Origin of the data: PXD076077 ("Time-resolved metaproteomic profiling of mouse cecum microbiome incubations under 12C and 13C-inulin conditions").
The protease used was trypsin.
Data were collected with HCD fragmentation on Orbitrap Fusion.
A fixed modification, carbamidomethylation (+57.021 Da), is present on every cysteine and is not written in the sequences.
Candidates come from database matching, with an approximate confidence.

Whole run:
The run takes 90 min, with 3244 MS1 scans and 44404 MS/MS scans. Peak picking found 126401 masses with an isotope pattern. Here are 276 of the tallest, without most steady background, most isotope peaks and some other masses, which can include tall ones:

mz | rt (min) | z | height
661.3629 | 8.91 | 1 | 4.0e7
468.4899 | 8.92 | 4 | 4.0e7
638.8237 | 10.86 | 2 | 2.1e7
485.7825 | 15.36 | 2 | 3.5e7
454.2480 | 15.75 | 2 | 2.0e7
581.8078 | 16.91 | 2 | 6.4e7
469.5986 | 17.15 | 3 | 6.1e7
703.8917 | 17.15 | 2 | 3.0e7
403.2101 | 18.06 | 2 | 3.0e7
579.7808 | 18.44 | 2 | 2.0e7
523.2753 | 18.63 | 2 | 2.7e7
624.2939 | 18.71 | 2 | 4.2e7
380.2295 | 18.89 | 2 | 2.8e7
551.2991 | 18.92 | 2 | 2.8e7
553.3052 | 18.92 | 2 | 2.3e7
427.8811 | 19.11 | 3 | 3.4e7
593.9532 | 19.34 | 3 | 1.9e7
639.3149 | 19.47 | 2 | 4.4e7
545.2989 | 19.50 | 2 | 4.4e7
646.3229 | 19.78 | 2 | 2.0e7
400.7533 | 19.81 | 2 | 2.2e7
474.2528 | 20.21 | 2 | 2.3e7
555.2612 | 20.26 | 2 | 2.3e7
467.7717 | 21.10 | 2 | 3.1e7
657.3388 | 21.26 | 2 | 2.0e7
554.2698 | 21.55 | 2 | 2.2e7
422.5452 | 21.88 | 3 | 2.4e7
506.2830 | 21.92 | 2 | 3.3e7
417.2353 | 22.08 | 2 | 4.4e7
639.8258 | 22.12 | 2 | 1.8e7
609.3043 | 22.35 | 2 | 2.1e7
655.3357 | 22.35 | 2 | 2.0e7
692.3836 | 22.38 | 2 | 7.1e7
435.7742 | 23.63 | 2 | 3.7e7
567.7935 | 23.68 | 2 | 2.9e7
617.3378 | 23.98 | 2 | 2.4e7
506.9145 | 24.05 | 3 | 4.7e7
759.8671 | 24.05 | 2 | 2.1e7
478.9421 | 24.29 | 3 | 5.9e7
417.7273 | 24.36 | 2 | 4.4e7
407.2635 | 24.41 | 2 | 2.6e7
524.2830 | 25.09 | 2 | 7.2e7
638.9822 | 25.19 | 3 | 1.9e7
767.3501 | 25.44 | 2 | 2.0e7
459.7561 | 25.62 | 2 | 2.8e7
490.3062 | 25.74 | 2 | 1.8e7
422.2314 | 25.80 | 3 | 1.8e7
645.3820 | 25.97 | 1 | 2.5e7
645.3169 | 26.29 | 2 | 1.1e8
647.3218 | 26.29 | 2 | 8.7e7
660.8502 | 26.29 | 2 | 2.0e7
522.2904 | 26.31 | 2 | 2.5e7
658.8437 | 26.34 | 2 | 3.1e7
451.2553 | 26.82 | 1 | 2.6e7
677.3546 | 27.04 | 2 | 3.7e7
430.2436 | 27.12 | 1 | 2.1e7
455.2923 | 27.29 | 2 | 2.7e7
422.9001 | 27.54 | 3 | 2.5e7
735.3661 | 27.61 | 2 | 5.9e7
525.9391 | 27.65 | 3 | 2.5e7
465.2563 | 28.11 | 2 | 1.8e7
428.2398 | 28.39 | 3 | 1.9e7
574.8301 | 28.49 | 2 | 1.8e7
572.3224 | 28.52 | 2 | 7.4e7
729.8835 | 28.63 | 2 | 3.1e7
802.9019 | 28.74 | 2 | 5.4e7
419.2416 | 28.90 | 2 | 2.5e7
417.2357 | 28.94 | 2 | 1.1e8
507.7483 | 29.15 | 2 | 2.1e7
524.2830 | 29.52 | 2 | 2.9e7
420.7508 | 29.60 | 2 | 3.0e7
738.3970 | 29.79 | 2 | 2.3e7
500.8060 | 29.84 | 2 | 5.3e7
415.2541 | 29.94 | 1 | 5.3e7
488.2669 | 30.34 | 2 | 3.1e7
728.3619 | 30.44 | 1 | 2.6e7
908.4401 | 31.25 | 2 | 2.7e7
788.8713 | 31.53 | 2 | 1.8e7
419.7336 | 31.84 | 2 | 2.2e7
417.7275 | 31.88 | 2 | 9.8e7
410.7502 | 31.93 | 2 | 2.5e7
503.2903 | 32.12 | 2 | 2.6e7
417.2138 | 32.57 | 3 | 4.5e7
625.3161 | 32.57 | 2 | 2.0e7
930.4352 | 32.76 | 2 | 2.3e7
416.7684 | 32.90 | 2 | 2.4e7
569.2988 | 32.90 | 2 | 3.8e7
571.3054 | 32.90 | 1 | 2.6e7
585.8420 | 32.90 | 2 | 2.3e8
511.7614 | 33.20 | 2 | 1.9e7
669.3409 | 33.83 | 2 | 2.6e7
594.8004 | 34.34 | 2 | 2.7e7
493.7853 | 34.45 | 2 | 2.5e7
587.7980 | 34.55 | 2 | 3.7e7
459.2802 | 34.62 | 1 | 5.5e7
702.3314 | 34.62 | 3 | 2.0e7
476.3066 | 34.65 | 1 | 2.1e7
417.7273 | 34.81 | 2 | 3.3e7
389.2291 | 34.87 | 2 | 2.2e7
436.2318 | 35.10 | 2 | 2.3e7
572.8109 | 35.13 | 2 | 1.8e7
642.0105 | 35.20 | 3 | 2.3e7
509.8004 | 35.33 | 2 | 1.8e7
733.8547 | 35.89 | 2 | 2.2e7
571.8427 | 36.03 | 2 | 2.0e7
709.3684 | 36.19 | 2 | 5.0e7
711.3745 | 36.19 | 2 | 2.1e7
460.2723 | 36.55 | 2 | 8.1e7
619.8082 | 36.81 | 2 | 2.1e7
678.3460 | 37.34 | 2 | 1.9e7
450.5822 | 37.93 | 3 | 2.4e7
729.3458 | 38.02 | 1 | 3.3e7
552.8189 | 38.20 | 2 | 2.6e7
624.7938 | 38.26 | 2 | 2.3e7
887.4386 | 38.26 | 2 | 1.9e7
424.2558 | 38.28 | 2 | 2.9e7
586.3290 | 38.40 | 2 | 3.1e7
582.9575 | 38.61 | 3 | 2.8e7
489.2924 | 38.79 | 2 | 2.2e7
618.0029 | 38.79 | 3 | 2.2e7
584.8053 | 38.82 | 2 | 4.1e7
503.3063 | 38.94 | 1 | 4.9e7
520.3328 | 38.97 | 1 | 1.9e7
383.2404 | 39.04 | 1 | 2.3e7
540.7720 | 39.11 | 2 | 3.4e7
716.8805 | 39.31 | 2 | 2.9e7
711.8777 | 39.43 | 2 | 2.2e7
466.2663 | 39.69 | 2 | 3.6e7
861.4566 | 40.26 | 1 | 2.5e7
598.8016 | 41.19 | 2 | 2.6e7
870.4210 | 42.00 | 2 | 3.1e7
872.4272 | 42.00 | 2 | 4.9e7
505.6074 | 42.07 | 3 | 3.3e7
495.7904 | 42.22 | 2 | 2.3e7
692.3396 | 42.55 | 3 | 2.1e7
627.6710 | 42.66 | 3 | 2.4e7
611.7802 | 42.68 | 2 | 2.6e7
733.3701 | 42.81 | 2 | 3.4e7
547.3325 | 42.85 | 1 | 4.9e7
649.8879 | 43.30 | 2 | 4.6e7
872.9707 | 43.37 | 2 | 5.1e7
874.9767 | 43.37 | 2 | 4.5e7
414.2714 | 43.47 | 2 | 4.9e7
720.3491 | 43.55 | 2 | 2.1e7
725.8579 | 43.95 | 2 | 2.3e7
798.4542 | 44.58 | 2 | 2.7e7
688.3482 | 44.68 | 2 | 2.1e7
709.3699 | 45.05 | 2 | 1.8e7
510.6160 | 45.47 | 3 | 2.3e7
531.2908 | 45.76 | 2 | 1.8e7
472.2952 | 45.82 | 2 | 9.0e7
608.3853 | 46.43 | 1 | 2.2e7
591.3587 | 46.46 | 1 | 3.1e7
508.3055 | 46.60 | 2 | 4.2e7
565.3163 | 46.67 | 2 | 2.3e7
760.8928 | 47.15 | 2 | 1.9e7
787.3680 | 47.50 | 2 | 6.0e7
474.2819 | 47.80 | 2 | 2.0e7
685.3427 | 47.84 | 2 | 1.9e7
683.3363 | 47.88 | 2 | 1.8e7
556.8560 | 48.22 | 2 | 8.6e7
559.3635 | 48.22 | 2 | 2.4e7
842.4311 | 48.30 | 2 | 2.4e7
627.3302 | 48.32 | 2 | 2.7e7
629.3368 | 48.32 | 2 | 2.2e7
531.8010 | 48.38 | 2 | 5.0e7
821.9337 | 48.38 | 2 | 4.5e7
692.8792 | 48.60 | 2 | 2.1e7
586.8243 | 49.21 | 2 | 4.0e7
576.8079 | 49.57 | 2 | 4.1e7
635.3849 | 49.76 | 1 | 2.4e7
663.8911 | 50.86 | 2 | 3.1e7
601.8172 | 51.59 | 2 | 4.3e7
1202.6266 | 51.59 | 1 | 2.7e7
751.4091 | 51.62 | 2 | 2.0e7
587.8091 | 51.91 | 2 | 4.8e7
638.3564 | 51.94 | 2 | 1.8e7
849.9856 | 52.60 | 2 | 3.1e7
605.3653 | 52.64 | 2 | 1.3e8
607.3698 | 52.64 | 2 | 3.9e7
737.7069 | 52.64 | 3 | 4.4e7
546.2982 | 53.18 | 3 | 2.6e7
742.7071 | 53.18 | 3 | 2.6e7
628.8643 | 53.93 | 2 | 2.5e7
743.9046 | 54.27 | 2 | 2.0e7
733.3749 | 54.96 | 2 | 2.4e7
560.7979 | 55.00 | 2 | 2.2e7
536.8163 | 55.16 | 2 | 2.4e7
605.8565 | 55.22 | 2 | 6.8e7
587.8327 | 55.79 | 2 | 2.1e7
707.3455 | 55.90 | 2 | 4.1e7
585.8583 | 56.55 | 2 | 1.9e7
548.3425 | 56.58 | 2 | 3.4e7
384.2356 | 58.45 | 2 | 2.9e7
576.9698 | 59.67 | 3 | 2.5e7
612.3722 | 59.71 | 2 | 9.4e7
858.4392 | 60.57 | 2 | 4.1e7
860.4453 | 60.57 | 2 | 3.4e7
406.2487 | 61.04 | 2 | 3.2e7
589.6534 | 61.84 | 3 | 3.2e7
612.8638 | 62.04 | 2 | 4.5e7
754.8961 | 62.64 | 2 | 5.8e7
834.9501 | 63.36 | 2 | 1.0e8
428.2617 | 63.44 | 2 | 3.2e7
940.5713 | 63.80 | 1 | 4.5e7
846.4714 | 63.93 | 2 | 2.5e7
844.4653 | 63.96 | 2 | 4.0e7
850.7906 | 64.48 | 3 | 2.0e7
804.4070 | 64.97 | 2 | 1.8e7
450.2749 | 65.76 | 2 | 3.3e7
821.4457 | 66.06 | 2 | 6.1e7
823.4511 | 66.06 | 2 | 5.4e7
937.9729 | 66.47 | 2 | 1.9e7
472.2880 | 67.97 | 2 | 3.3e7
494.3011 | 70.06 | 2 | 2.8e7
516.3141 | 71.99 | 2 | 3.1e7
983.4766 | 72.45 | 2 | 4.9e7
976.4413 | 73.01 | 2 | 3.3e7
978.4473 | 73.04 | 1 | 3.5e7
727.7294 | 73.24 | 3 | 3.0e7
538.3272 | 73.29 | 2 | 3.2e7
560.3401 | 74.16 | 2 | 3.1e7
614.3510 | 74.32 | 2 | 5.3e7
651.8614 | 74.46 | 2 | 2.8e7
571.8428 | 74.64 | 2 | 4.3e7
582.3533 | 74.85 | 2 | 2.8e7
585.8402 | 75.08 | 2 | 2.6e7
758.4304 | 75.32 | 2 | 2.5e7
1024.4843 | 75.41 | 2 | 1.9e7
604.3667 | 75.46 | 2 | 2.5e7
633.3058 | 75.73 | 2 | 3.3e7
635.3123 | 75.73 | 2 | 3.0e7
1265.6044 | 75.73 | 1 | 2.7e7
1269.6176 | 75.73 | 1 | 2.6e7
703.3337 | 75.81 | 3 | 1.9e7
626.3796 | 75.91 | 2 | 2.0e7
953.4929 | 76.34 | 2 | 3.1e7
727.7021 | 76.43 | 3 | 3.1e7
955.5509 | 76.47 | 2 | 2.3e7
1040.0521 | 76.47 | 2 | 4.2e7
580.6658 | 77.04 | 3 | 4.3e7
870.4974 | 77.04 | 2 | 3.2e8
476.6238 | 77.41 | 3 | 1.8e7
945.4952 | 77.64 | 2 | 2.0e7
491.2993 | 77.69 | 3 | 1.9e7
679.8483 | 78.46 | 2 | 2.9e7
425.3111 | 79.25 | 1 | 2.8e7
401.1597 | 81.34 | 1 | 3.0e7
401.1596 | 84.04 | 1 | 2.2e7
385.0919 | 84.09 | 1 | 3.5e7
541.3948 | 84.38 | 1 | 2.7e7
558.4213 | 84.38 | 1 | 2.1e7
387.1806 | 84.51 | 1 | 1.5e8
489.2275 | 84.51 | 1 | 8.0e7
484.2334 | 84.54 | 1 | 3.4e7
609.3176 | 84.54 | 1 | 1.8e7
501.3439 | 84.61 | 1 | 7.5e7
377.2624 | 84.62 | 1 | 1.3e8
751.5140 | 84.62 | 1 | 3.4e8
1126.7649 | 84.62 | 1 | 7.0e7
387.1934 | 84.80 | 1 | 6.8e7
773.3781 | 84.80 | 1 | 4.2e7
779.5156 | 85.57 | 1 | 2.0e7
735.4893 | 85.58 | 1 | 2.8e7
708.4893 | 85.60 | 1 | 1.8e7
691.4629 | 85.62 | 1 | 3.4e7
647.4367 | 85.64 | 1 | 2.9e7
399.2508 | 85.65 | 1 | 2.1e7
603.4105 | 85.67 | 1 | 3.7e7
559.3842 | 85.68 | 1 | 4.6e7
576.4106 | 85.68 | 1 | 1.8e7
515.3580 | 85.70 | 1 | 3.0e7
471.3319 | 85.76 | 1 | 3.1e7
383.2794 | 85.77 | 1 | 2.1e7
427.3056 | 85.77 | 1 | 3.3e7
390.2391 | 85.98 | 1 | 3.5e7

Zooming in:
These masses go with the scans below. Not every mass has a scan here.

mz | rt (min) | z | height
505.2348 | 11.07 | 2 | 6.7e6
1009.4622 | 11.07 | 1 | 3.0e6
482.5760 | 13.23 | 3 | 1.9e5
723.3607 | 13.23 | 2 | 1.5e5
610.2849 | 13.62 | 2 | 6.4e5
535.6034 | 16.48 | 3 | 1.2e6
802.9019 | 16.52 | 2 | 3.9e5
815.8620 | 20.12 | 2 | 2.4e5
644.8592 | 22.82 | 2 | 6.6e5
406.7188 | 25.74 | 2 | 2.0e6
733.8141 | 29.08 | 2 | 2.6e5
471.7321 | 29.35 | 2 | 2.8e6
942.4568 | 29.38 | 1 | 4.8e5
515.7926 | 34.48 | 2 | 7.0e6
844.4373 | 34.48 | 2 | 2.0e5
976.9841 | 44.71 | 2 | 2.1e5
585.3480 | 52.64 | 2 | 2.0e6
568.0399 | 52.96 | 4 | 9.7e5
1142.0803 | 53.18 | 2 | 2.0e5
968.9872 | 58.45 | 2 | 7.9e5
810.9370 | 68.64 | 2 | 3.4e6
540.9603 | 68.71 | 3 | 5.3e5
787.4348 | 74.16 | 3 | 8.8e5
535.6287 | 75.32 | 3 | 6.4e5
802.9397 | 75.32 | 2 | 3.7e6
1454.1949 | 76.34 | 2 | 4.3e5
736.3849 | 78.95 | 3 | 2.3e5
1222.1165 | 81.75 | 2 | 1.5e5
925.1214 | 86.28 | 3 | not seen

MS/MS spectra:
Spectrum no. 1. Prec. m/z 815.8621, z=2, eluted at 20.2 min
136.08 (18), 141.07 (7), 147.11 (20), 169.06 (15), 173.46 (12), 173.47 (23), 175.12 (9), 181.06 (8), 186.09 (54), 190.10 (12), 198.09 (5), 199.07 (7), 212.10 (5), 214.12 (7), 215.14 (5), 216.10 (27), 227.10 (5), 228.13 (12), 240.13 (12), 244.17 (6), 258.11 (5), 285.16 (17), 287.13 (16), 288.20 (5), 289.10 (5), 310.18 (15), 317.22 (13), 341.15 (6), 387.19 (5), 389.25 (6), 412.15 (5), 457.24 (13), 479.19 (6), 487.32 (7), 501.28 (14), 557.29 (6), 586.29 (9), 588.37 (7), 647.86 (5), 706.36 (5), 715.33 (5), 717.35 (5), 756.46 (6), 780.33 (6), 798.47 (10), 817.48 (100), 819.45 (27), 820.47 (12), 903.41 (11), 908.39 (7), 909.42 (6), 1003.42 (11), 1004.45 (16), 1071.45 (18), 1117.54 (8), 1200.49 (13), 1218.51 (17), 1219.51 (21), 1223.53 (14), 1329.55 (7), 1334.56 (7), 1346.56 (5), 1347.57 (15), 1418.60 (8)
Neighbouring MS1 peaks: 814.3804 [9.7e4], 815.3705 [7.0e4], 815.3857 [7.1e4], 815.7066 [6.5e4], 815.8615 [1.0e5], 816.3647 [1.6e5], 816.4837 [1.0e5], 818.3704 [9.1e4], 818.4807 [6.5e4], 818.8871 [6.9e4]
Peptide call: ANVQSQCQEEFYK, 99%
Explained peaks: 186.09 [b2]; 1219.51 [y9 13C]; 147.11 [y1]; 136.08 [imm Y]; 285.16 [b3]; 1218.51 [y9]; 310.18 [y2]; 169.06 [b2-NH3]; 1200.49 [y9-H2O]; 457.24 [y3]; 1003.42 [y7]; 586.29 [y4]; 1329.55 [y10-NH3]; 780.33 [y12^2]; 1346.56 [y10]; 715.33 [y5]

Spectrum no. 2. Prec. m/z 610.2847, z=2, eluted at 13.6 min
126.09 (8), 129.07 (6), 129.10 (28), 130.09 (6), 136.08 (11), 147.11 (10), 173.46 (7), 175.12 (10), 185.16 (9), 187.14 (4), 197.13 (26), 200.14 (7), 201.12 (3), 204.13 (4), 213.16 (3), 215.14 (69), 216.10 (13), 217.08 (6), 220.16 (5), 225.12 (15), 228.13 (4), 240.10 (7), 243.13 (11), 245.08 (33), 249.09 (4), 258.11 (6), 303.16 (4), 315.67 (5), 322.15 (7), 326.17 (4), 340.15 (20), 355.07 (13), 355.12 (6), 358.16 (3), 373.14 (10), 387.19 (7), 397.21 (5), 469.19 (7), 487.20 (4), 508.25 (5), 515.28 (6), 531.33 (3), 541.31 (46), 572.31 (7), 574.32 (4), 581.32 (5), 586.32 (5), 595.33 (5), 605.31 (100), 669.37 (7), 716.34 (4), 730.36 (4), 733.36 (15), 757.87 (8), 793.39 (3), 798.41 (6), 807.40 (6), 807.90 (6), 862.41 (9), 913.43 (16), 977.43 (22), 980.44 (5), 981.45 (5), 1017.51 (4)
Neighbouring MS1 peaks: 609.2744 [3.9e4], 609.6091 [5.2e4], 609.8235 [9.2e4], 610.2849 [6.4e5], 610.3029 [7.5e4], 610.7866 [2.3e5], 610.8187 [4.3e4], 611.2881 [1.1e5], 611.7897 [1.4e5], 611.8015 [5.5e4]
Peptide call: EIDEQPSVM(ox)R, 99%
Explained peaks: 605.31 [y5]; 215.14 [a2]; 541.31 [y5-CH4SO]; 245.08 [internal DE]; 977.43 [y8]; 340.15 [b3-H2O]; 913.43 [y8-CH4SO]; 225.12 [b2-H2O]; 733.36 [y6]; 243.13 [b2]; 175.12 [y1]; 373.14 [internal DEQ]; 862.41 [y7]; 669.37 [y6-CH4SO]; 469.19 [b4-H2O]; 240.10 [internal EQ-H2O]; 322.15 [y2]; 355.12 [internal DEQ-H2O]; 217.08 [internal DE-CO]; 258.11 [internal EQ]; 798.41 [y7-CH4SO]; 981.45 [b9-CH4SO]; 508.25 [y4]; 487.20 [b4]; 716.34 [y6-NH3]; 303.16 [y5^2]; 358.16 [b3]

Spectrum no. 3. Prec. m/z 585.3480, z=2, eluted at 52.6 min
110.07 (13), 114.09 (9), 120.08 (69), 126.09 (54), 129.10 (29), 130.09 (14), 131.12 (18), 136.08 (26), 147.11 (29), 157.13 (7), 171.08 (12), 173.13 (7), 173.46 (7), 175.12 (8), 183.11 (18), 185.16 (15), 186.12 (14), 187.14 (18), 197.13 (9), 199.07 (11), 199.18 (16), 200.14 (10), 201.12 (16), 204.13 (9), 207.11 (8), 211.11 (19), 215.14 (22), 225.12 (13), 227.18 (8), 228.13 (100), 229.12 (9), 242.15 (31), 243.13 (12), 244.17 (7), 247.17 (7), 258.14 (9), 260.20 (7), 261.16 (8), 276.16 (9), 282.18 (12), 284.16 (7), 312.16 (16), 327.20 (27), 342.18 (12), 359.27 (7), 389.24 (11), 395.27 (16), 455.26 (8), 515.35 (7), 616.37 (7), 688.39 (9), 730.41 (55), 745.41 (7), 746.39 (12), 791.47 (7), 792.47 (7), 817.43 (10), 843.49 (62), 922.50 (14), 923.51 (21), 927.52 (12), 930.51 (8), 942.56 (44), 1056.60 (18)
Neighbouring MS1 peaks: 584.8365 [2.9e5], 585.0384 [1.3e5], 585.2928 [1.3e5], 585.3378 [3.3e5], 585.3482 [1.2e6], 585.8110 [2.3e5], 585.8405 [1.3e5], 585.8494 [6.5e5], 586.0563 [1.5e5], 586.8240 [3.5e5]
Peptide call: INVINNLLEK, 99%
Explained peaks: 228.13 [b2]; 843.49 [y7]; 730.41 [y6]; 942.56 [y8]; 147.11 [y1]; 129.10 [y1-H2O]; 327.20 [b3]; 211.11 [b2-NH3]; 1056.60 [y9]; 130.09 [y1-NH3]; 342.18 [internal INN]; 389.24 [y3]; 200.14 [a2]; 276.16 [y2]; 258.14 [y2-H2O]; 455.26 [internal INNL]; 616.37 [y5]

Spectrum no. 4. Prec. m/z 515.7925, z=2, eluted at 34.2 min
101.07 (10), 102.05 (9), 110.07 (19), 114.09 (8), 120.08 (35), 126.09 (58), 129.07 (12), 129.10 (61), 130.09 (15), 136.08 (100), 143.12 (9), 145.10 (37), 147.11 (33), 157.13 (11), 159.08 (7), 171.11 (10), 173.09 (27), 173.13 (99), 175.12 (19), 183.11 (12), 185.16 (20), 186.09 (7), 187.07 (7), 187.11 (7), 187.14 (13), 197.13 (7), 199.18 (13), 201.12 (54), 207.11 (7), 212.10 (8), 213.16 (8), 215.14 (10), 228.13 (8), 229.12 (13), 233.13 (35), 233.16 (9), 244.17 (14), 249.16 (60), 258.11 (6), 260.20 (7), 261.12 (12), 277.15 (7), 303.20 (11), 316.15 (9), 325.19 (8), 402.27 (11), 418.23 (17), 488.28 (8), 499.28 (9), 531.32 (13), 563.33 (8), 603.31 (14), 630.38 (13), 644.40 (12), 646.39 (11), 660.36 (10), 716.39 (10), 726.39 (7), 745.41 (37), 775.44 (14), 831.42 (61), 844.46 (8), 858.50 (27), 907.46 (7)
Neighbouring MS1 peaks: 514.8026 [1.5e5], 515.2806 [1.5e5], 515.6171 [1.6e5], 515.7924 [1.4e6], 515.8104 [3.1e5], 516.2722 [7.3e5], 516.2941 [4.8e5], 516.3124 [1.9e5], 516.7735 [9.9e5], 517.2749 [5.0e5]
Peptide call: LGTVDLDAVK, 40%; else ATEVAVEALK, 15%; else other, 45%
Explained peaks, taking the likeliest candidate: 129.10 [y1-H2O]; 147.11 [y1]; 130.09 [y1-NH3]; 244.17 [a3]; 171.11 [b2]; 660.36 [y6]; 143.12 [a2]

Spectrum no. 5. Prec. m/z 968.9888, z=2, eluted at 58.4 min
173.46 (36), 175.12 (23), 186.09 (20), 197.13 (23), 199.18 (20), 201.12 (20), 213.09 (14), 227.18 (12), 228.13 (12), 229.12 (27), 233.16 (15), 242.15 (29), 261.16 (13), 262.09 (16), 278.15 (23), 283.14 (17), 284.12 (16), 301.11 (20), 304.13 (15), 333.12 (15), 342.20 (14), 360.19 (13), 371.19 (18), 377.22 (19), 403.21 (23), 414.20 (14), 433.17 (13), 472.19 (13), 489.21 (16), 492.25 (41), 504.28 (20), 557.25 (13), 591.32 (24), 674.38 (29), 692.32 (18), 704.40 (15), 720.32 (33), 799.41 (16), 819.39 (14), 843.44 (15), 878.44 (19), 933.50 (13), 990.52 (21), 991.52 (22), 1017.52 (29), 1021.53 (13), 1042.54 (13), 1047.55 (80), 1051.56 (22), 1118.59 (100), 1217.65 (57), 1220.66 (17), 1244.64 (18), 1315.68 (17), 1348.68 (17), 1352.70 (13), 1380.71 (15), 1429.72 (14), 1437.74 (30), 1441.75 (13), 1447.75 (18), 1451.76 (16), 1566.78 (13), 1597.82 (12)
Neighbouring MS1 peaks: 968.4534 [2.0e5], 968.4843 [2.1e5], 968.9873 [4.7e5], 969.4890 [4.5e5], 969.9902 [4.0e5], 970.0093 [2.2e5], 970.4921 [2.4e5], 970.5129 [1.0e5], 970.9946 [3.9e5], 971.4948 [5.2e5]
Peptide call: AAVEEGYVAGGGTALVDVMK, 99%
Explained peaks: 1118.59 [y12]; 1047.55 [y11]; 1217.65 [y13]; 492.25 [y4]; 720.32 [b7]; 1437.74 [y15]; 242.15 [b3]; 229.12 [internal VE]; 591.32 [y5]; 278.15 [y2]; 991.52 [y10 13C]; 990.52 [y10]; 186.09 [internal AGG]; 201.12 [internal VE-CO]; 377.22 [y3]; 371.19 [b4]; 692.32 [a7]; 704.40 [y6]; 1380.71 [y14]; 819.39 [b8]; 933.50 [y9]; 1566.78 [y16]; 557.25 [b6]; 360.19 [y3-NH3]; 228.13 [internal VAG]

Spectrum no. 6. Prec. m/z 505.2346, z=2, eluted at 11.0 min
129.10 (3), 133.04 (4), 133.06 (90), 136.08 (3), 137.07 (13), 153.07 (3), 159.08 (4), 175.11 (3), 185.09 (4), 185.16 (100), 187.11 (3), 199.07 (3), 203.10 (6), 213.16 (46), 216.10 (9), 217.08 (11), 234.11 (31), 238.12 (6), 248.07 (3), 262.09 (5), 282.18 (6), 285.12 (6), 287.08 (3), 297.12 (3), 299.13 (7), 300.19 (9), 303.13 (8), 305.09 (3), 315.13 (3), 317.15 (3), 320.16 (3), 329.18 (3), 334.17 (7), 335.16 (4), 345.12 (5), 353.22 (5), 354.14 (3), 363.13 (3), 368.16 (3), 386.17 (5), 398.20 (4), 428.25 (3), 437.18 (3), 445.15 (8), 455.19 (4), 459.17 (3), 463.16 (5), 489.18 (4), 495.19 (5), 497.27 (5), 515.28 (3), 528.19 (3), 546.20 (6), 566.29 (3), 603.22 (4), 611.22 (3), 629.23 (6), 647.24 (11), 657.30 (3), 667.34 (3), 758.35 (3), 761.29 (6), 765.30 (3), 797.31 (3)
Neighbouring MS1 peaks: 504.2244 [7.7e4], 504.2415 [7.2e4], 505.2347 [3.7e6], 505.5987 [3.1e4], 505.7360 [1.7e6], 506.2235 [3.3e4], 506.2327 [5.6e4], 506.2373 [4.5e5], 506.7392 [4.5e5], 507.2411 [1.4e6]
Peptide call: IVSAGSCTTN, 99%
Explained peaks: 185.16 [a2]; 133.06 [y1]; 213.16 [b2]; 234.11 [y2]; 217.08 [y2-NH3]; 216.10 [y2-H2O]; 300.19 [b3]; 303.13 [internal SAGS]; 203.10 [internal TT]; 282.18 [b3-H2O]; 262.09 [internal CT]; 345.12 [internal CTT-H2O]; 497.27 [b6-H2O]; 353.22 [b4-H2O]; 495.19 [y4]; 159.08 [internal SA]; 133.04 [imm C(cam)]; 185.09 [internal TT-H2O]; 335.16 [y3]; 287.08 [internal GSC-H2O]; 758.35 [b8-H2O]; 187.11 [internal VS]; 797.31 [y8]; 428.25 [b5]; 515.28 [b6]; 317.15 [y3-H2O]; 248.07 [internal SC]; 175.11 [internal TT-CO]; 305.09 [internal GSC]; 657.30 [b7-H2O]; 363.13 [internal CTT]

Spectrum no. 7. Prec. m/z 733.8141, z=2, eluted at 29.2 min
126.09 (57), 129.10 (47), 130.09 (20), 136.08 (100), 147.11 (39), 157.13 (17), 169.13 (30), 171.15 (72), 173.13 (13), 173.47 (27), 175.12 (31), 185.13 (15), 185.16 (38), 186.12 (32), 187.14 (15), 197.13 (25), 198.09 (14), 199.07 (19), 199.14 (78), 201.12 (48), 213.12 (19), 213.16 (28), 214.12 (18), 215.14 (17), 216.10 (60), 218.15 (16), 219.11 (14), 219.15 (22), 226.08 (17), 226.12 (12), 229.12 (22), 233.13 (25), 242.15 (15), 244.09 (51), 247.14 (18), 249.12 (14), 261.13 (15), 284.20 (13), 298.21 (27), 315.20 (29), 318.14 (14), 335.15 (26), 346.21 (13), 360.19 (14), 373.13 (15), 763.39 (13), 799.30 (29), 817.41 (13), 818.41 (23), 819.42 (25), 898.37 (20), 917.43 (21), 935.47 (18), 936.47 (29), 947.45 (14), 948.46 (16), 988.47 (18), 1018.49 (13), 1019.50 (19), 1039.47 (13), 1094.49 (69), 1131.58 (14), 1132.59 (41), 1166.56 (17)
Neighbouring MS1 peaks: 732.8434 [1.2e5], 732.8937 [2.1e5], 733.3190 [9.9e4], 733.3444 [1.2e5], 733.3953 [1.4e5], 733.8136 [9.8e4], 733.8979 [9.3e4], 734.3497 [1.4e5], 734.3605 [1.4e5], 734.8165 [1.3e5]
Peptide call: NEEPVVFDSDCR, 99%
Explained peaks: 1094.49 [y9]; 216.10 [a2]; 244.09 [b2]; 175.12 [y1]; 799.30 [y6]; 335.15 [y2]; 898.37 [y7]; 226.08 [b2-H2O]; 373.13 [b3]

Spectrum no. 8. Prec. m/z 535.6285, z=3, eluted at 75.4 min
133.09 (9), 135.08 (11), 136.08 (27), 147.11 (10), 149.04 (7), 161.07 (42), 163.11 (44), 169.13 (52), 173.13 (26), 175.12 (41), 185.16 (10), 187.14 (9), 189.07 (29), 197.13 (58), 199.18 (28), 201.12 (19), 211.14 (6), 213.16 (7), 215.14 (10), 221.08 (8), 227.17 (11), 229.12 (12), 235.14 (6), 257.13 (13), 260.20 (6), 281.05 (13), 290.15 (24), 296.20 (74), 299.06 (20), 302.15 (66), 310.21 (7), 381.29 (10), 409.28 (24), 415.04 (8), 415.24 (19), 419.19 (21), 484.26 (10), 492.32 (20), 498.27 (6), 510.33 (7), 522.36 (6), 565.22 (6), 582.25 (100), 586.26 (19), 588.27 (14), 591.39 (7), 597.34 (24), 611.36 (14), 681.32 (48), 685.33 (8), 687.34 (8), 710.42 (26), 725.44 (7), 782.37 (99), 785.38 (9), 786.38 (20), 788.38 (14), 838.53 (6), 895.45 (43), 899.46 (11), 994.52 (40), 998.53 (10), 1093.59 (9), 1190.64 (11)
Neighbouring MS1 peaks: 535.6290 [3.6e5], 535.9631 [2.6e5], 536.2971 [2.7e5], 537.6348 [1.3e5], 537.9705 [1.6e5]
Peptide call: GMIIPVVITVYEDR, 75%; else GMLIPVVITVYEDR, 20%
Explained peaks, taking the likeliest candidate: 582.25 [y4]; 782.37 [y6]; 296.20 [internal PVV]; 302.15 [b3]; 197.13 [internal PV]; 169.13 [internal PV-CO]; 681.32 [y5]; 895.45 [y7]; 161.07 [a2]; 175.12 [y1]; 994.52 [y8]; 189.07 [b2]; 199.18 [internal II-CO]; 136.08 [imm Y]; 710.42 [b7]; 173.13 [internal TV-CO]; 290.15 [y2]; 409.28 [internal IPVV]; 419.19 [y3]; 201.12 [internal TV]; 415.24 [b4]; 611.36 [b6]; 227.17 [internal II]; 1190.64 [y10]; 215.14 [internal IT]; 185.16 [internal VI-CO]; 187.14 [internal IT-CO]; 1093.59 [y9]; 510.33 [internal PVVIT]; 213.16 [internal VI]; 310.21 [internal IPV]; 565.22 [y4-NH3]; 211.14 [internal IP]

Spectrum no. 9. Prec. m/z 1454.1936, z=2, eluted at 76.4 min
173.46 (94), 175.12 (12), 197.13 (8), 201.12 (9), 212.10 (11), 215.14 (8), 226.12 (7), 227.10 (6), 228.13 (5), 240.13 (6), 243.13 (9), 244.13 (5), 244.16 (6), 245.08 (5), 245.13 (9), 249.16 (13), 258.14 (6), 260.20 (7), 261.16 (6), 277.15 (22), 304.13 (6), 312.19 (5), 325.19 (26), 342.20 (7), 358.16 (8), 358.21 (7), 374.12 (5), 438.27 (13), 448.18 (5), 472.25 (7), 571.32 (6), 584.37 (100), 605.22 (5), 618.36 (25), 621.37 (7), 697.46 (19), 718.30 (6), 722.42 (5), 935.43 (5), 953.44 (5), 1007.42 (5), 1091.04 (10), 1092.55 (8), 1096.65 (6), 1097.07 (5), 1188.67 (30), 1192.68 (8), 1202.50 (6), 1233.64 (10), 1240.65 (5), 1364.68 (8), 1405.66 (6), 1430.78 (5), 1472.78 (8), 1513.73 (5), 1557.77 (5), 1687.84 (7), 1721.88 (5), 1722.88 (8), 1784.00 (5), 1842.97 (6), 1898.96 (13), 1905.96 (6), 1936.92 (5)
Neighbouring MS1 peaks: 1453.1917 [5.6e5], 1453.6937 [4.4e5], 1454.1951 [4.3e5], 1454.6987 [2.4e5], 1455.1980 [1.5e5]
Peptide call: YLIEDEEDPNSENDFGNNIIPNLLK selected as M+2, 90%
Explained peaks: 584.37 [y5]; 325.19 [internal IPN]; 277.15 [b2]; 697.46 [y6]; 438.27 [internal NIIP]; 1898.96 [y17]; 249.16 [a2]; 358.16 [internal IED]; 260.20 [y2]; 1687.84 [y15]; 1007.42 [b8]; 374.12 [internal EDE]

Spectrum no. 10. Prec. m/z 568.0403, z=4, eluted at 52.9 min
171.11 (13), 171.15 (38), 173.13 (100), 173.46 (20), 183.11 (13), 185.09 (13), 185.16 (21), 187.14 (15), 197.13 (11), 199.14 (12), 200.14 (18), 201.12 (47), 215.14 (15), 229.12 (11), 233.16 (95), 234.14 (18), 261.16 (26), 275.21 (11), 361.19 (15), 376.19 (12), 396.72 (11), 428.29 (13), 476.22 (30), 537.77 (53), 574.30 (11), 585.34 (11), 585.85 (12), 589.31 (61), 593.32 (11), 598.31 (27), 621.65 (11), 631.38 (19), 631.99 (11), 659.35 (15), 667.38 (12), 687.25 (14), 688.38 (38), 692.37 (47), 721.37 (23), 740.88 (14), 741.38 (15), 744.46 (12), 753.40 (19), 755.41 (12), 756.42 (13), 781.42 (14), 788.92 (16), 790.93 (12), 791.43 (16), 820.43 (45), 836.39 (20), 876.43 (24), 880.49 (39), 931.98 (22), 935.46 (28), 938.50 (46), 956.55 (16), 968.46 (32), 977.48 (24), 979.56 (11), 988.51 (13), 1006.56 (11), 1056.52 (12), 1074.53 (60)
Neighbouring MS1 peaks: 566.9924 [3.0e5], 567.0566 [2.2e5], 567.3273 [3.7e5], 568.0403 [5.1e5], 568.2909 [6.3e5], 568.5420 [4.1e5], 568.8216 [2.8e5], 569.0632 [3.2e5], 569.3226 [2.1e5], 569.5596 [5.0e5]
Peptide call: FLDPPLHEFVPTEEDDIKK, 90%
Explained peaks: 233.16 [a2]; 589.31 [b10-H2O^2]; 1074.53 [y9]; 537.77 [y9^2]; 820.43 [b7]; 598.31 [b10^2]; 261.16 [b2]; 977.48 [y8]; 876.43 [y7]; 721.37 [internal PPLHEF]; 687.25 [internal PTEEDD]; 376.19 [b3]; 1056.52 [y9-H2O]; 631.99 [y16^3]; 574.30 [internal PPLHE]; 275.21 [y2]

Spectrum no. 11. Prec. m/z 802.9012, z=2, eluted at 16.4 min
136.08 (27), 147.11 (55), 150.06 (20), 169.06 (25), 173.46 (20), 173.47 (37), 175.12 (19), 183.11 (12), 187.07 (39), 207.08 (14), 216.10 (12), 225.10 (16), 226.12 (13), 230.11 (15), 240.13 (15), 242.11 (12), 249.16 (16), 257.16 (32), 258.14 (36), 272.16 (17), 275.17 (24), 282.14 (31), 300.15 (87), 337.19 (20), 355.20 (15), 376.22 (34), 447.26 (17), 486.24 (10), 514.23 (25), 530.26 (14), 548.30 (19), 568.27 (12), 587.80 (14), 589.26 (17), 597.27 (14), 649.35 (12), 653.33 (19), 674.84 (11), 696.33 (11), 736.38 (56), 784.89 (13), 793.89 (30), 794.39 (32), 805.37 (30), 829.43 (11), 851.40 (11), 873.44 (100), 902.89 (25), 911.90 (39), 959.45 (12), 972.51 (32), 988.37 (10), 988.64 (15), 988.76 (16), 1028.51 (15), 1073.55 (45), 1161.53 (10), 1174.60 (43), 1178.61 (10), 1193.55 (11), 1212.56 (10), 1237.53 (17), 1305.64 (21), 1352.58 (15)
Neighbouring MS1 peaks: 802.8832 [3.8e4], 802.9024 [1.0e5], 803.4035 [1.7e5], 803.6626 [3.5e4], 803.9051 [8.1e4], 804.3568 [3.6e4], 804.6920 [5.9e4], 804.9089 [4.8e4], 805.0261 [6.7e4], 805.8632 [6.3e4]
Peptide call: EGLMTTVHSTTATQK, 99%
Explained peaks: 873.44 [y8]; 300.15 [b3]; 736.38 [y7]; 147.11 [y1]; 1073.55 [y10]; 1174.60 [y11]; 187.07 [b2]; 258.14 [y2-NH3]; 376.22 [y3]; 257.16 [y2-H2O]; 794.39 [p-H2O^2 13C]; 972.51 [y9]; 282.14 [b3-H2O]; 793.89 [p-H2O^2]; 169.06 [b2-H2O]; 514.23 [b5-H2O]; 275.17 [y2]; 1305.64 [y12]; 653.33 [y12^2]; 548.30 [y5]; 447.26 [y4]; 272.16 [a3]; 225.10 [internal HS]; 230.11 [internal TQ]; 587.80 [y11^2]; 649.35 [y6]; 851.40 [b8-H2O]

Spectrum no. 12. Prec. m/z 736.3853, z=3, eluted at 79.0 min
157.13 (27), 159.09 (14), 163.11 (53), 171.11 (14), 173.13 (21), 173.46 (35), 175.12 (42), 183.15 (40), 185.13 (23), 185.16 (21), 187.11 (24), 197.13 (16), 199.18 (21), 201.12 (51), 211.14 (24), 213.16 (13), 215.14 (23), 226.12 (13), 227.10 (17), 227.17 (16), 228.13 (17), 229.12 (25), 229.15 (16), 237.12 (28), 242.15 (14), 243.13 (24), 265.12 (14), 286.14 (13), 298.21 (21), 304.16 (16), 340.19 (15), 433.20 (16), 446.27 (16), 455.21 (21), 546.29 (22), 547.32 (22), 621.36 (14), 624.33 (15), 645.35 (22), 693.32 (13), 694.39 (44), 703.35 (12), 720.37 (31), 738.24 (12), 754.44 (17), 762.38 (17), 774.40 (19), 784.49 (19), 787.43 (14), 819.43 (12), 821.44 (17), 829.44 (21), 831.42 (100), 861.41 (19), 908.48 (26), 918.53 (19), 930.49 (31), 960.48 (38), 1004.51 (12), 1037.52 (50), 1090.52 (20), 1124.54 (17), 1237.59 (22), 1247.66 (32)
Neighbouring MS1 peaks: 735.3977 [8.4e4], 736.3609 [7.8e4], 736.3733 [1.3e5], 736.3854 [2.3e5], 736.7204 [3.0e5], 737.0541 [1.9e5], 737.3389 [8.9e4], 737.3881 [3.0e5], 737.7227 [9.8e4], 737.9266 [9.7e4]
Peptide call: DVEKPFLMPIEDVFTITGR, 90%
Explained peaks: 1037.52 [y9]; 694.39 [y6]; 175.12 [y1]; 960.48 [b8]; 1247.66 [y11]; 908.48 [y8]; 187.11 [a2]; 547.32 [y5]; 455.21 [b4-NH3]; 829.44 [b7]; 446.27 [y4]; 624.33 [y11^2]; 340.19 [internal PIE]

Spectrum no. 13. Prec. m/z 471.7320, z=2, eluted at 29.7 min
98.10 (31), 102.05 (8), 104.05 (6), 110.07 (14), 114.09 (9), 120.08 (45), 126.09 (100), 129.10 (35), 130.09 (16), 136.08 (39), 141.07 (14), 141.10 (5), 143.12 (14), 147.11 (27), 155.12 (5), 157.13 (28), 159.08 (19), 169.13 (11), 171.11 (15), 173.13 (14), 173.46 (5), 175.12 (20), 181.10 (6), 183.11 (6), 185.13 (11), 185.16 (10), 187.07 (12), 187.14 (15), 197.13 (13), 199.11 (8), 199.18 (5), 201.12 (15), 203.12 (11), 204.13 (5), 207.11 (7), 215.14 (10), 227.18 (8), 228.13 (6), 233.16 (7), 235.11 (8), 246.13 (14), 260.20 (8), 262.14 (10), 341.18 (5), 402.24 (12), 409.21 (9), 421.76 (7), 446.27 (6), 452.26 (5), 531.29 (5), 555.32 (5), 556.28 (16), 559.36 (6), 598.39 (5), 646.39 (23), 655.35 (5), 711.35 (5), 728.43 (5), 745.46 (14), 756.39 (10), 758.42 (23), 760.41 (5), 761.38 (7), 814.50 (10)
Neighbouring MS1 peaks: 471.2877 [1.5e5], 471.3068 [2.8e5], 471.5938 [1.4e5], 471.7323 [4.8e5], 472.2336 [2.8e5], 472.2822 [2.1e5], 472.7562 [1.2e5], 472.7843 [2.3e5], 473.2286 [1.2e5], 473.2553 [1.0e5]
Peptide call: GETVFFDK, 99%
Explained peaks: 120.08 [imm F]; 129.10 [y1-H2O]; 147.11 [y1]; 159.08 [a2]; 130.09 [y1-NH3]; 556.28 [y4]; 187.07 [b2]; 262.14 [y2]; 756.39 [y6]; 409.21 [y3]; 102.05 [imm E]; 655.35 [y5]

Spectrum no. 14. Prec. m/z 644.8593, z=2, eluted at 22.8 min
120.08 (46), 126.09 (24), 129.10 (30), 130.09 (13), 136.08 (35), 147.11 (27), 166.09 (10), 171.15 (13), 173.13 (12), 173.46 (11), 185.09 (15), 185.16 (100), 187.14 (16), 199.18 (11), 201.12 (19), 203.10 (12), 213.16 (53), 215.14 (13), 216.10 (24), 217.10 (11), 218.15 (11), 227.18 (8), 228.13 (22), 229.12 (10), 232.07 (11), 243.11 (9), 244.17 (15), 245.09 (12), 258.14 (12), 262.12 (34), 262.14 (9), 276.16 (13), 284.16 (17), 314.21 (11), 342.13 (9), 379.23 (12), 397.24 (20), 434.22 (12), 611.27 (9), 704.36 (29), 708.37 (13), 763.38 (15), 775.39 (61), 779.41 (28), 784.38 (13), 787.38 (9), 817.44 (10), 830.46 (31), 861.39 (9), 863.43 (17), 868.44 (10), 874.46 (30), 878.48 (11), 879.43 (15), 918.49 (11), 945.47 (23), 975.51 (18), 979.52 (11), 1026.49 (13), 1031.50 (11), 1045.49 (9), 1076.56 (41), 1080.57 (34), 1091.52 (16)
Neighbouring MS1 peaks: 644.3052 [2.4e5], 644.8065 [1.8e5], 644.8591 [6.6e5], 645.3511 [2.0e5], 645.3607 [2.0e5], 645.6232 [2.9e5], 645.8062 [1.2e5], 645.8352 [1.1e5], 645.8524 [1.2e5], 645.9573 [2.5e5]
Peptide call: LVTTVAGNVTADK, 99%
Explained peaks: 185.16 [a2]; 775.39 [y8]; 213.16 [b2]; 1076.56 [y11]; 874.46 [y9]; 129.10 [y1-H2O]; 704.36 [y7]; 147.11 [y1]; 228.13 [internal VAG]; 397.24 [b4-H2O]; 975.51 [y10]; 130.09 [y1-NH3]; 434.22 [y4]; 314.21 [b3]; 262.14 [y2]; 243.11 [internal AGN]

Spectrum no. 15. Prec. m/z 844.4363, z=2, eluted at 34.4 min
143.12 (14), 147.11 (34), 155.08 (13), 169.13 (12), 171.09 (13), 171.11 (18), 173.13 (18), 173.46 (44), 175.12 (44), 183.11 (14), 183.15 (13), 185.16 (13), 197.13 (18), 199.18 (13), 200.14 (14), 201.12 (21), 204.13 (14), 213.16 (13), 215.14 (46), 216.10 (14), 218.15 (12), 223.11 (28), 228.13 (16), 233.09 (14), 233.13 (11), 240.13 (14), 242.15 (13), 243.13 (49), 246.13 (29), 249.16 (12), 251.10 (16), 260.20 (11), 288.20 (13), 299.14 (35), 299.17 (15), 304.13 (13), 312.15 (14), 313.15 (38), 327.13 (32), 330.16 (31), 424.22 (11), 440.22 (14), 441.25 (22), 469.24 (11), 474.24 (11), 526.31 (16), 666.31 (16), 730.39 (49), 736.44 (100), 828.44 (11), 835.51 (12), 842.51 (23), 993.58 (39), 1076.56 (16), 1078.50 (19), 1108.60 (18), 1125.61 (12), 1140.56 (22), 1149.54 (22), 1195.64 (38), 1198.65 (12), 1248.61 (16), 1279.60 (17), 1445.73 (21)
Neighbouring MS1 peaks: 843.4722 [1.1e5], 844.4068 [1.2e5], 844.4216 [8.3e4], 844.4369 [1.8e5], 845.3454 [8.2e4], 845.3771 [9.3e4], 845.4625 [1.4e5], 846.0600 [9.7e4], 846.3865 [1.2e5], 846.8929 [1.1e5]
Peptide call: IESYSDGTVPLHTLR, 99%
Explained peaks: 736.44 [y6]; 243.13 [b2]; 215.14 [a2]; 175.12 [y1]; 993.58 [y9]; 1195.64 [y11]; 330.16 [b3]; 1445.73 [y13]; 1108.60 [y10]; 526.31 [y4]; 312.15 [b3-H2O]; 288.20 [y2]; 835.51 [y7]

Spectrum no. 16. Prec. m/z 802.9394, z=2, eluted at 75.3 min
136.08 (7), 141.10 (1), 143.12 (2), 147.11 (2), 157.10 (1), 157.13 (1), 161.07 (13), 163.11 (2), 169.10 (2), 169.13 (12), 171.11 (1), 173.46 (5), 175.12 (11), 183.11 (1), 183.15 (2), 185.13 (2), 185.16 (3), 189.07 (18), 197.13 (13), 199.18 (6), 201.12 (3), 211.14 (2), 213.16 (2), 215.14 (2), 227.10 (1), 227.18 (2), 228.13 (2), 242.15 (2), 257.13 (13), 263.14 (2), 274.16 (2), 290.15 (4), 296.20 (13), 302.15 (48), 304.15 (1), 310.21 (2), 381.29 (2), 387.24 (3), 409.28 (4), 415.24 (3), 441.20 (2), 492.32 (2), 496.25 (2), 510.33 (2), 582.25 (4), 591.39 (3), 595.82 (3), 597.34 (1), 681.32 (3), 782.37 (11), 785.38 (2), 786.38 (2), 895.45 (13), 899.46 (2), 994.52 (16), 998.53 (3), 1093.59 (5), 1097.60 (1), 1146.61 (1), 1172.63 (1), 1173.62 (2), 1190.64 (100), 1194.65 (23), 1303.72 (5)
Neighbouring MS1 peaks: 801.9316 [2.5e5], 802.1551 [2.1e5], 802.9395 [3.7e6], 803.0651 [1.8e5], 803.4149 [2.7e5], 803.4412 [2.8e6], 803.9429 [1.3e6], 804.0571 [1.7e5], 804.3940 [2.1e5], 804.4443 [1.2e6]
Peptide call: GMIIPVVITVYEDR, 75%; else GMLIPVVITVYEDR, 20%
Explained peaks, taking the likeliest candidate: 1190.64 [y10]; 302.15 [b3]; 189.07 [b2]; 994.52 [y8]; 895.45 [y7]; 296.20 [internal PVV]; 197.13 [internal PV]; 161.07 [a2]; 169.13 [internal PV-CO]; 175.12 [y1]; 782.37 [y6]; 136.08 [imm Y]; 199.18 [internal II-CO]; 1093.59 [y9]; 1303.72 [y11]; 582.25 [y4]; 409.28 [internal IPVV]; 290.15 [y2]; 415.24 [b4]; 681.32 [y5]; 387.24 [a4]; 595.82 [y10^2]; 201.12 [internal TV]; 185.16 [internal VI-CO]; 1173.62 [y10-NH3]; 310.21 [internal IPV]; 211.14 [internal IP]; 227.18 [internal II]; 263.14 [internal VY]; 215.14 [internal IT]; 213.16 [internal VI]; 510.33 [internal PVVIT]; 183.15 [internal IP-CO]; 274.16 [a3]; 1172.63 [y10-H2O]; 183.11 [internal TV-H2O]

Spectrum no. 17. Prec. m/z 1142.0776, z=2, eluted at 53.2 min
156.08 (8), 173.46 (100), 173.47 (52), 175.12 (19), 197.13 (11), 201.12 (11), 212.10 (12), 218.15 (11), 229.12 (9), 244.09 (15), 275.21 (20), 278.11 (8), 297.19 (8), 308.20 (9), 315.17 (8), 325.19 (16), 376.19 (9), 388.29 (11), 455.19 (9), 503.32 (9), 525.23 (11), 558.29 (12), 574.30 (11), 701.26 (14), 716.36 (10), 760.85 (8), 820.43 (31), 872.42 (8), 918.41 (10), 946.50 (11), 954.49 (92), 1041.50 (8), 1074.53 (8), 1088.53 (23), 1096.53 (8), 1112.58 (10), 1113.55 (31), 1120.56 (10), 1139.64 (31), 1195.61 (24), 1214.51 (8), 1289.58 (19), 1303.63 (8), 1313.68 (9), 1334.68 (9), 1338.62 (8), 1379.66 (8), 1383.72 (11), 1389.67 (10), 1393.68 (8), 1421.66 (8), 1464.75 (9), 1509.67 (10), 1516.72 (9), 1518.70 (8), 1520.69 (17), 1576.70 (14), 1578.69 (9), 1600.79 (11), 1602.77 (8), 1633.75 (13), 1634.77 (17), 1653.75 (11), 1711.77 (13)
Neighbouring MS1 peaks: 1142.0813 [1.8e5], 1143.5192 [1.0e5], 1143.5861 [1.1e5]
Peptide call: FLDPPLHEFVPTEEEDIKK, 80%; else other, 20%
Explained peaks: 954.49 [y16^2]; 820.43 [b7]; 1195.61 [b10]; 1088.53 [y9]; 275.21 [y2]; 701.26 [internal PTEEED]; 1600.79 [y13]; 388.29 [y3]; 574.30 [internal PPLHE]; 503.32 [y4]; 308.20 [internal PPL]; 376.19 [b3]; 1334.68 [y11]

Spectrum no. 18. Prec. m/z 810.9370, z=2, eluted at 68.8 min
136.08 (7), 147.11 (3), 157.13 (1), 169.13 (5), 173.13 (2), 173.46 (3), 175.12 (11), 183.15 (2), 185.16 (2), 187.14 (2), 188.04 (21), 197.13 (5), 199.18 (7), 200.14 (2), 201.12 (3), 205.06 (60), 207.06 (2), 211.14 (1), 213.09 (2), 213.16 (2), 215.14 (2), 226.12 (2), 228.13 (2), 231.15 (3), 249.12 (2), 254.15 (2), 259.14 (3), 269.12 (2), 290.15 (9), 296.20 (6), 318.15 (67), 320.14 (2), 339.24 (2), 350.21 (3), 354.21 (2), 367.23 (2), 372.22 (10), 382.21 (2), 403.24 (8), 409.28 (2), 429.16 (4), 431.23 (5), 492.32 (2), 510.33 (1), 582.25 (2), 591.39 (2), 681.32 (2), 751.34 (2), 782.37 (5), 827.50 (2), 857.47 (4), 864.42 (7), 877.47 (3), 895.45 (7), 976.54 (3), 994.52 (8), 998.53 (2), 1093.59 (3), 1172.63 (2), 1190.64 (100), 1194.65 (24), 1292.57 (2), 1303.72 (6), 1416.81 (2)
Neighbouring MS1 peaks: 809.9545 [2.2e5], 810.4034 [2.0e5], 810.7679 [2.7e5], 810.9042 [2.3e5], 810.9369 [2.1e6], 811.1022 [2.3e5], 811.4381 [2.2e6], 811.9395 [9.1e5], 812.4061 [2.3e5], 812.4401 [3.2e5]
Peptide call: GM(ox)IIPVVITVYEDR, 75%; else GM(ox)LIPVVITVYEDR, 20%
Explained peaks, taking the likeliest candidate: 1190.64 [y10]; 318.15 [b3]; 205.06 [b2]; 175.12 [y1]; 290.15 [a3]; 403.24 [a4]; 994.52 [y8]; 895.45 [y7]; 136.08 [imm Y]; 296.20 [internal PVV]; 1303.72 [y11]; 169.13 [internal PV-CO]; 431.23 [b4]; 782.37 [y6]; 197.13 [internal PV]; 201.12 [internal TV]; 1093.59 [y9]; 1416.81 [y12]; 185.16 [internal VI-CO]; 254.15 [b3-CH4SO]; 582.25 [y4]; 173.13 [internal TV-CO]; 409.28 [internal IPVV]; 215.14 [internal IT]; 187.14 [internal IT-CO]; 681.32 [y5]; 367.23 [b4-CH4SO]; 1172.63 [y10-H2O]; 183.15 [internal IP-CO]; 213.16 [internal VI]; 510.33 [internal PVVIT]; 211.14 [internal IP]

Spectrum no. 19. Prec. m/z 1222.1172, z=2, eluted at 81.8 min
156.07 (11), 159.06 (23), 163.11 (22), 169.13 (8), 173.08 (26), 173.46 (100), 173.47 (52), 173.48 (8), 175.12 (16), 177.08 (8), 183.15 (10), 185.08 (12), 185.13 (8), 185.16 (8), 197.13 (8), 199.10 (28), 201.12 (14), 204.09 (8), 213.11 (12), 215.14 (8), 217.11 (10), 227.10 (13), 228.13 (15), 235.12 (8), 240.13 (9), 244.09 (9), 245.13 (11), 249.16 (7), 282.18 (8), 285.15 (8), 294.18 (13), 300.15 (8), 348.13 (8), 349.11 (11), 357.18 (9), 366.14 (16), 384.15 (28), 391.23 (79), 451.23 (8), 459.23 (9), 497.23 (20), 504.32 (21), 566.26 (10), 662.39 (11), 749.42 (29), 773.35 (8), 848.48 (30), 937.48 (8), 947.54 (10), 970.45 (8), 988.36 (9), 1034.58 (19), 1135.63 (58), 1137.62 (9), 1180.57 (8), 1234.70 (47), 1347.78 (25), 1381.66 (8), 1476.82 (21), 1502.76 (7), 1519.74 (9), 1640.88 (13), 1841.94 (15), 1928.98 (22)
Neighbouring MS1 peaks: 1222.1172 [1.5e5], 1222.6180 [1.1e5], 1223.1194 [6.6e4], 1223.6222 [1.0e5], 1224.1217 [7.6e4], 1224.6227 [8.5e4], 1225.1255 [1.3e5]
Peptide call: ENGTLSSDYELVTSVVSSALPFK, 99%
Explained peaks: 391.23 [y3]; 1135.63 [y11]; 1234.70 [y12]; 848.48 [y8]; 749.42 [y7]; 384.15 [b4-H2O]; 1347.78 [y13]; 1928.98 [y18]; 504.32 [y4]; 1476.82 [y14]; 497.23 [b5-H2O]; 1034.58 [y10]; 1841.94 [y17]; 201.12 [internal LS]; 294.18 [y2]; 662.39 [y6]; 245.13 [internal PF]; 947.54 [y9]; 244.09 [b2]; 215.14 [internal TL]; 282.18 [internal ALP]; 185.13 [internal AL]; 197.13 [internal TL-H2O]

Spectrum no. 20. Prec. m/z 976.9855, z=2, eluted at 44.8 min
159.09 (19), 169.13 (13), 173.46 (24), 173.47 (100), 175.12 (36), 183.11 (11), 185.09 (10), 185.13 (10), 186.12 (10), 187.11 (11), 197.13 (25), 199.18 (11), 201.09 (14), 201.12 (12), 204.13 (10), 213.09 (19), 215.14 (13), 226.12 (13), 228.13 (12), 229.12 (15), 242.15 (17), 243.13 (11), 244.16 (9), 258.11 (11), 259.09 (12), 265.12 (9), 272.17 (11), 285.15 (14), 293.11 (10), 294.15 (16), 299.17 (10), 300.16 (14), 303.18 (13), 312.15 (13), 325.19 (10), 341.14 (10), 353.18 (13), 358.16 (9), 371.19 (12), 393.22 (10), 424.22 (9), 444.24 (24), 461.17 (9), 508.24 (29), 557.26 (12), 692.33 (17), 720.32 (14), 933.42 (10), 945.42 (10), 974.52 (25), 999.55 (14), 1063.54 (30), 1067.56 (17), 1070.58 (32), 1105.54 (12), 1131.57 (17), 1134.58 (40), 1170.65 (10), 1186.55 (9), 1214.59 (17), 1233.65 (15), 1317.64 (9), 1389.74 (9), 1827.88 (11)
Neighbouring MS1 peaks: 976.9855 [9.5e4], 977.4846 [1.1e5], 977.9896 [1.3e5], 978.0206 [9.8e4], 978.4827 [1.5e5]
Relative to scan 5, this peptide measures about 15.99 Da heavier. The peaks in common include scan 5's b3, b4, b6 and b7. Shifted by that mass: scan 5's y2 to 294.15, y3 to 393.22, y4 to 508.24, y11 to 1063.54, y12 to 1134.58.
Peptide call: AAVEEGYVAGGGTALVDVM(ox)K, 90%
Explained peaks: 1134.58 [y12]; 1070.58 [y12-CH4SO]; 1063.54 [y11]; 508.24 [y4]; 444.24 [y4-CH4SO]; 692.33 [a7]; 242.15 [b3]; 294.15 [y2]; 1233.65 [y13]; 999.55 [y11-CH4SO]; 720.32 [b7]; 285.15 [internal VAGG]; 300.16 [internal AVE]; 353.18 [b4-H2O]; 228.13 [internal VAG]; 557.26 [b6]; 371.19 [b4]; 393.22 [y3]; 358.16 [internal VEE]; 1389.74 [y15-CH4SO]

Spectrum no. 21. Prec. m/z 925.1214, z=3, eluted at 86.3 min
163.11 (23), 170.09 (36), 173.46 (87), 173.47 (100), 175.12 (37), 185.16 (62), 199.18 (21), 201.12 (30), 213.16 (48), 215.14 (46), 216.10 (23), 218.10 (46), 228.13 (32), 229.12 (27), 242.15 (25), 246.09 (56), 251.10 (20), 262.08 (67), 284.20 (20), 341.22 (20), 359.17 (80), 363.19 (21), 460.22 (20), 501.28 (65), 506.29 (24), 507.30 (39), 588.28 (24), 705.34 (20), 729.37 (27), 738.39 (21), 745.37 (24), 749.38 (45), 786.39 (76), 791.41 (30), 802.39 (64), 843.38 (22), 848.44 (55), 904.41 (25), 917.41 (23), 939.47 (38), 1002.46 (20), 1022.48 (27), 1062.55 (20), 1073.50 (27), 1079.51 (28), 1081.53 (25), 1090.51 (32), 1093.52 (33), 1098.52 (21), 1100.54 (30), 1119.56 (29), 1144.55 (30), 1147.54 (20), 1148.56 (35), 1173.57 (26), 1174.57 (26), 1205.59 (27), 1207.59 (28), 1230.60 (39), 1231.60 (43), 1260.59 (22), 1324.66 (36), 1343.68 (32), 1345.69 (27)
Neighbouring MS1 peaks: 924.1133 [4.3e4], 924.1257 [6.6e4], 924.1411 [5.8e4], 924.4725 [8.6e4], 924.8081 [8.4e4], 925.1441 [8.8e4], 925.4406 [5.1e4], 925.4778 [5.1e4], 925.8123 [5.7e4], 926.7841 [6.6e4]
Peptide call: NMITGAAQMDGAILLVSAPDGPM(ox)PQTR selected as M+2, 65%; else NMITGAAQ(deam)MDGAILLVSAPDGPM(ox)PQTR selected as M+1, 15%; else NMITGAAQM(ox)DGAILLVSAPDGPMPQTR selected as M+2, 10%
Explained peaks, taking the likeliest candidate: 359.17 [b3]; 501.28 [y4]; 802.39 [y7]; 246.09 [b2]; 218.10 [a2]; 175.12 [y1]; 1119.56 [y22-NH3^2]; 242.15 [internal GAI]; 588.28 [b6]; 745.37 [y6]; 917.41 [y8]; 738.39 [y7-CH4SO]; 460.22 [b4]

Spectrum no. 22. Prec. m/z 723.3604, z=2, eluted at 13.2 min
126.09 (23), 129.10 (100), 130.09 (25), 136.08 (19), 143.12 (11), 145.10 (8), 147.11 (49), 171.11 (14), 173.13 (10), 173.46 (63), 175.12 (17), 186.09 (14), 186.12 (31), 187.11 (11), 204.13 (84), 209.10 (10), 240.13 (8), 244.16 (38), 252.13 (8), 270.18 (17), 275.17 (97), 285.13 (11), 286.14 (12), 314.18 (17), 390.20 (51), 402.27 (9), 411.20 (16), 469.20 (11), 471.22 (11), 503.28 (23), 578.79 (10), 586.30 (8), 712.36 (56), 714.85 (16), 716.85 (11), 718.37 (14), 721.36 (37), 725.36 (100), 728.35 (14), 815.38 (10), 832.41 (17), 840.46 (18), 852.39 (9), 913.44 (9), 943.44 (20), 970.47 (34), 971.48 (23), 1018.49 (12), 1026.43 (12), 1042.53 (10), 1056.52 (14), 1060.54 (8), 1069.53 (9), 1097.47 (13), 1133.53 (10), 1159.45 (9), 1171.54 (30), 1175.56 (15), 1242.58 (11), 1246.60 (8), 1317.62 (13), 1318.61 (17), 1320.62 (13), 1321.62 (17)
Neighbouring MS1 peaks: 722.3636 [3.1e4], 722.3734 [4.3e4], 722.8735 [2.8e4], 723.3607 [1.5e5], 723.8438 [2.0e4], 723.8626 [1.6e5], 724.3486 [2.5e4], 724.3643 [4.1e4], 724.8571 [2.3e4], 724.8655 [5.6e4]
Peptide call: KGQNWNSQIDAGK, 99%
Explained peaks: 129.10 [y1-H2O]; 275.17 [y3]; 204.13 [y2]; 390.20 [y4]; 147.11 [y1]; 186.12 [b2]; 1171.54 [b10]; 130.09 [y1-NH3]; 503.28 [y5]; 943.44 [b8]; 832.41 [y8]; 314.18 [b3]; 411.20 [b4-NH3]; 714.85 [p-NH3^2]; 1056.52 [b9]; 718.37 [y7]; 728.35 [b6]; 1317.62 [y12]; 1018.49 [y9]; 1242.58 [b11]; 187.11 [y2-NH3]; 815.38 [b7]

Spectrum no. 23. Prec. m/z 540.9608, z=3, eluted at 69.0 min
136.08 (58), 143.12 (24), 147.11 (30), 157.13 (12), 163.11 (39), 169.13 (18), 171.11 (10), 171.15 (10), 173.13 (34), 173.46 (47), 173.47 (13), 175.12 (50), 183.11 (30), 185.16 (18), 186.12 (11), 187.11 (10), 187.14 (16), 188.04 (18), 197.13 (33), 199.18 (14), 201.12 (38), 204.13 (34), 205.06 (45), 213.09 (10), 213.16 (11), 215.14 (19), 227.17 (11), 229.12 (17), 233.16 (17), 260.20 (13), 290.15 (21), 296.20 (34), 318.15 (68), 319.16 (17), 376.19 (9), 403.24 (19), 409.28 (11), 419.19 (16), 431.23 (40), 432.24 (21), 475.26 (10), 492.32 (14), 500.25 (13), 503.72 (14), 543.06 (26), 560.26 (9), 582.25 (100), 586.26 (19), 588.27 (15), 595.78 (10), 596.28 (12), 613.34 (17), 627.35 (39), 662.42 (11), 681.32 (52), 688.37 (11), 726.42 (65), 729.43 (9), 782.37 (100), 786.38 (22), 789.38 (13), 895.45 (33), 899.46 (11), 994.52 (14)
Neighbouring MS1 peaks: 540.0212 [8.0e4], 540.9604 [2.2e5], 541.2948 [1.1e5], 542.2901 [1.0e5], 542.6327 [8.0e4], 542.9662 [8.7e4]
Peptide call: GM(ox)IIPVVITVYEDR, 75%; else GM(ox)LIPVVITVYEDR, 20%
Explained peaks, taking the likeliest candidate: 782.37 [y6]; 582.25 [y4]; 318.15 [b3]; 726.42 [b7]; 136.08 [imm Y]; 681.32 [y5]; 175.12 [y1]; 205.06 [b2]; 431.23 [b4]; 627.35 [b6]; 201.12 [internal TV]; 296.20 [internal PVV]; 173.13 [internal TV-CO]; 895.45 [y7]; 197.13 [internal PV]; 183.11 [internal TV-H2O]; 290.15 [y2]; 215.14 [internal IT]; 403.24 [a4]; 169.13 [internal PV-CO]; 185.16 [internal VI-CO]; 419.19 [y3]; 187.14 [internal IT-CO]; 199.18 [internal II-CO]; 994.52 [y8]; 227.17 [internal II]; 213.16 [internal VI]; 409.28 [internal IPVV]; 662.42 [b7-CH4SO]

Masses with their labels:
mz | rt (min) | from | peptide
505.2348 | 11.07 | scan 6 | IVSAGSCTTN
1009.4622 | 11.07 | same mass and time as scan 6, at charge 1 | IVSAGSCTTN
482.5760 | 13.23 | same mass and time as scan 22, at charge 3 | KGQNWNSQIDAGK
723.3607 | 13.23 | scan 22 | KGQNWNSQIDAGK
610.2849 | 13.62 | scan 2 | EIDEQPSVM(ox)R
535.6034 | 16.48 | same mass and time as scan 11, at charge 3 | EGLMTTVHSTTATQK
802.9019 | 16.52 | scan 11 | EGLMTTVHSTTATQK
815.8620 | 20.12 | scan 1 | ANVQSQCQEEFYK
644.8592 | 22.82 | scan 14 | LVTTVAGNVTADK
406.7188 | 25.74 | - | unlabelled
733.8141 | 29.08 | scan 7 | NEEPVVFDSDCR
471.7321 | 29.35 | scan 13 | GETVFFDK
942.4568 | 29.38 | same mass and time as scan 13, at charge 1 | GETVFFDK
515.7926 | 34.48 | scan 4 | LGTVDLDAVK (only a guess)
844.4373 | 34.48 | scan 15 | IESYSDGTVPLHTLR
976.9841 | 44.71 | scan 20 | AAVEEGYVAGGGTALVDVM(ox)K
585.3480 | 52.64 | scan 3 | INVINNLLEK
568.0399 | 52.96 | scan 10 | FLDPPLHEFVPTEEDDIKK
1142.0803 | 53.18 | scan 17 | FLDPPLHEFVPTEEEDIKK (uncertain)
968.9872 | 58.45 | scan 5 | AAVEEGYVAGGGTALVDVMK
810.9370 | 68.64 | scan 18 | GM(ox)IIPVVITVYEDR (I or L uncertain)
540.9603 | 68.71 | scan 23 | GM(ox)IIPVVITVYEDR (I or L uncertain)
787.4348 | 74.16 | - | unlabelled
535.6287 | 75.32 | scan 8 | GMIIPVVITVYEDR (I or L uncertain)
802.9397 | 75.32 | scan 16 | GMIIPVVITVYEDR (I or L uncertain)
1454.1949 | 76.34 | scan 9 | YLIEDEEDPNSENDFGNNIIPNLLK selected as M+2
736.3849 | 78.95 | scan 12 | DVEKPFLMPIEDVFTITGR
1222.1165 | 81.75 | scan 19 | ENGTLSSDYELVTSVVSSALPFK
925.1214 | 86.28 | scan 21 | NMITGAAQMDGAILLVSAPDGPM(ox)PQTR selected as M+2 (modification uncertain)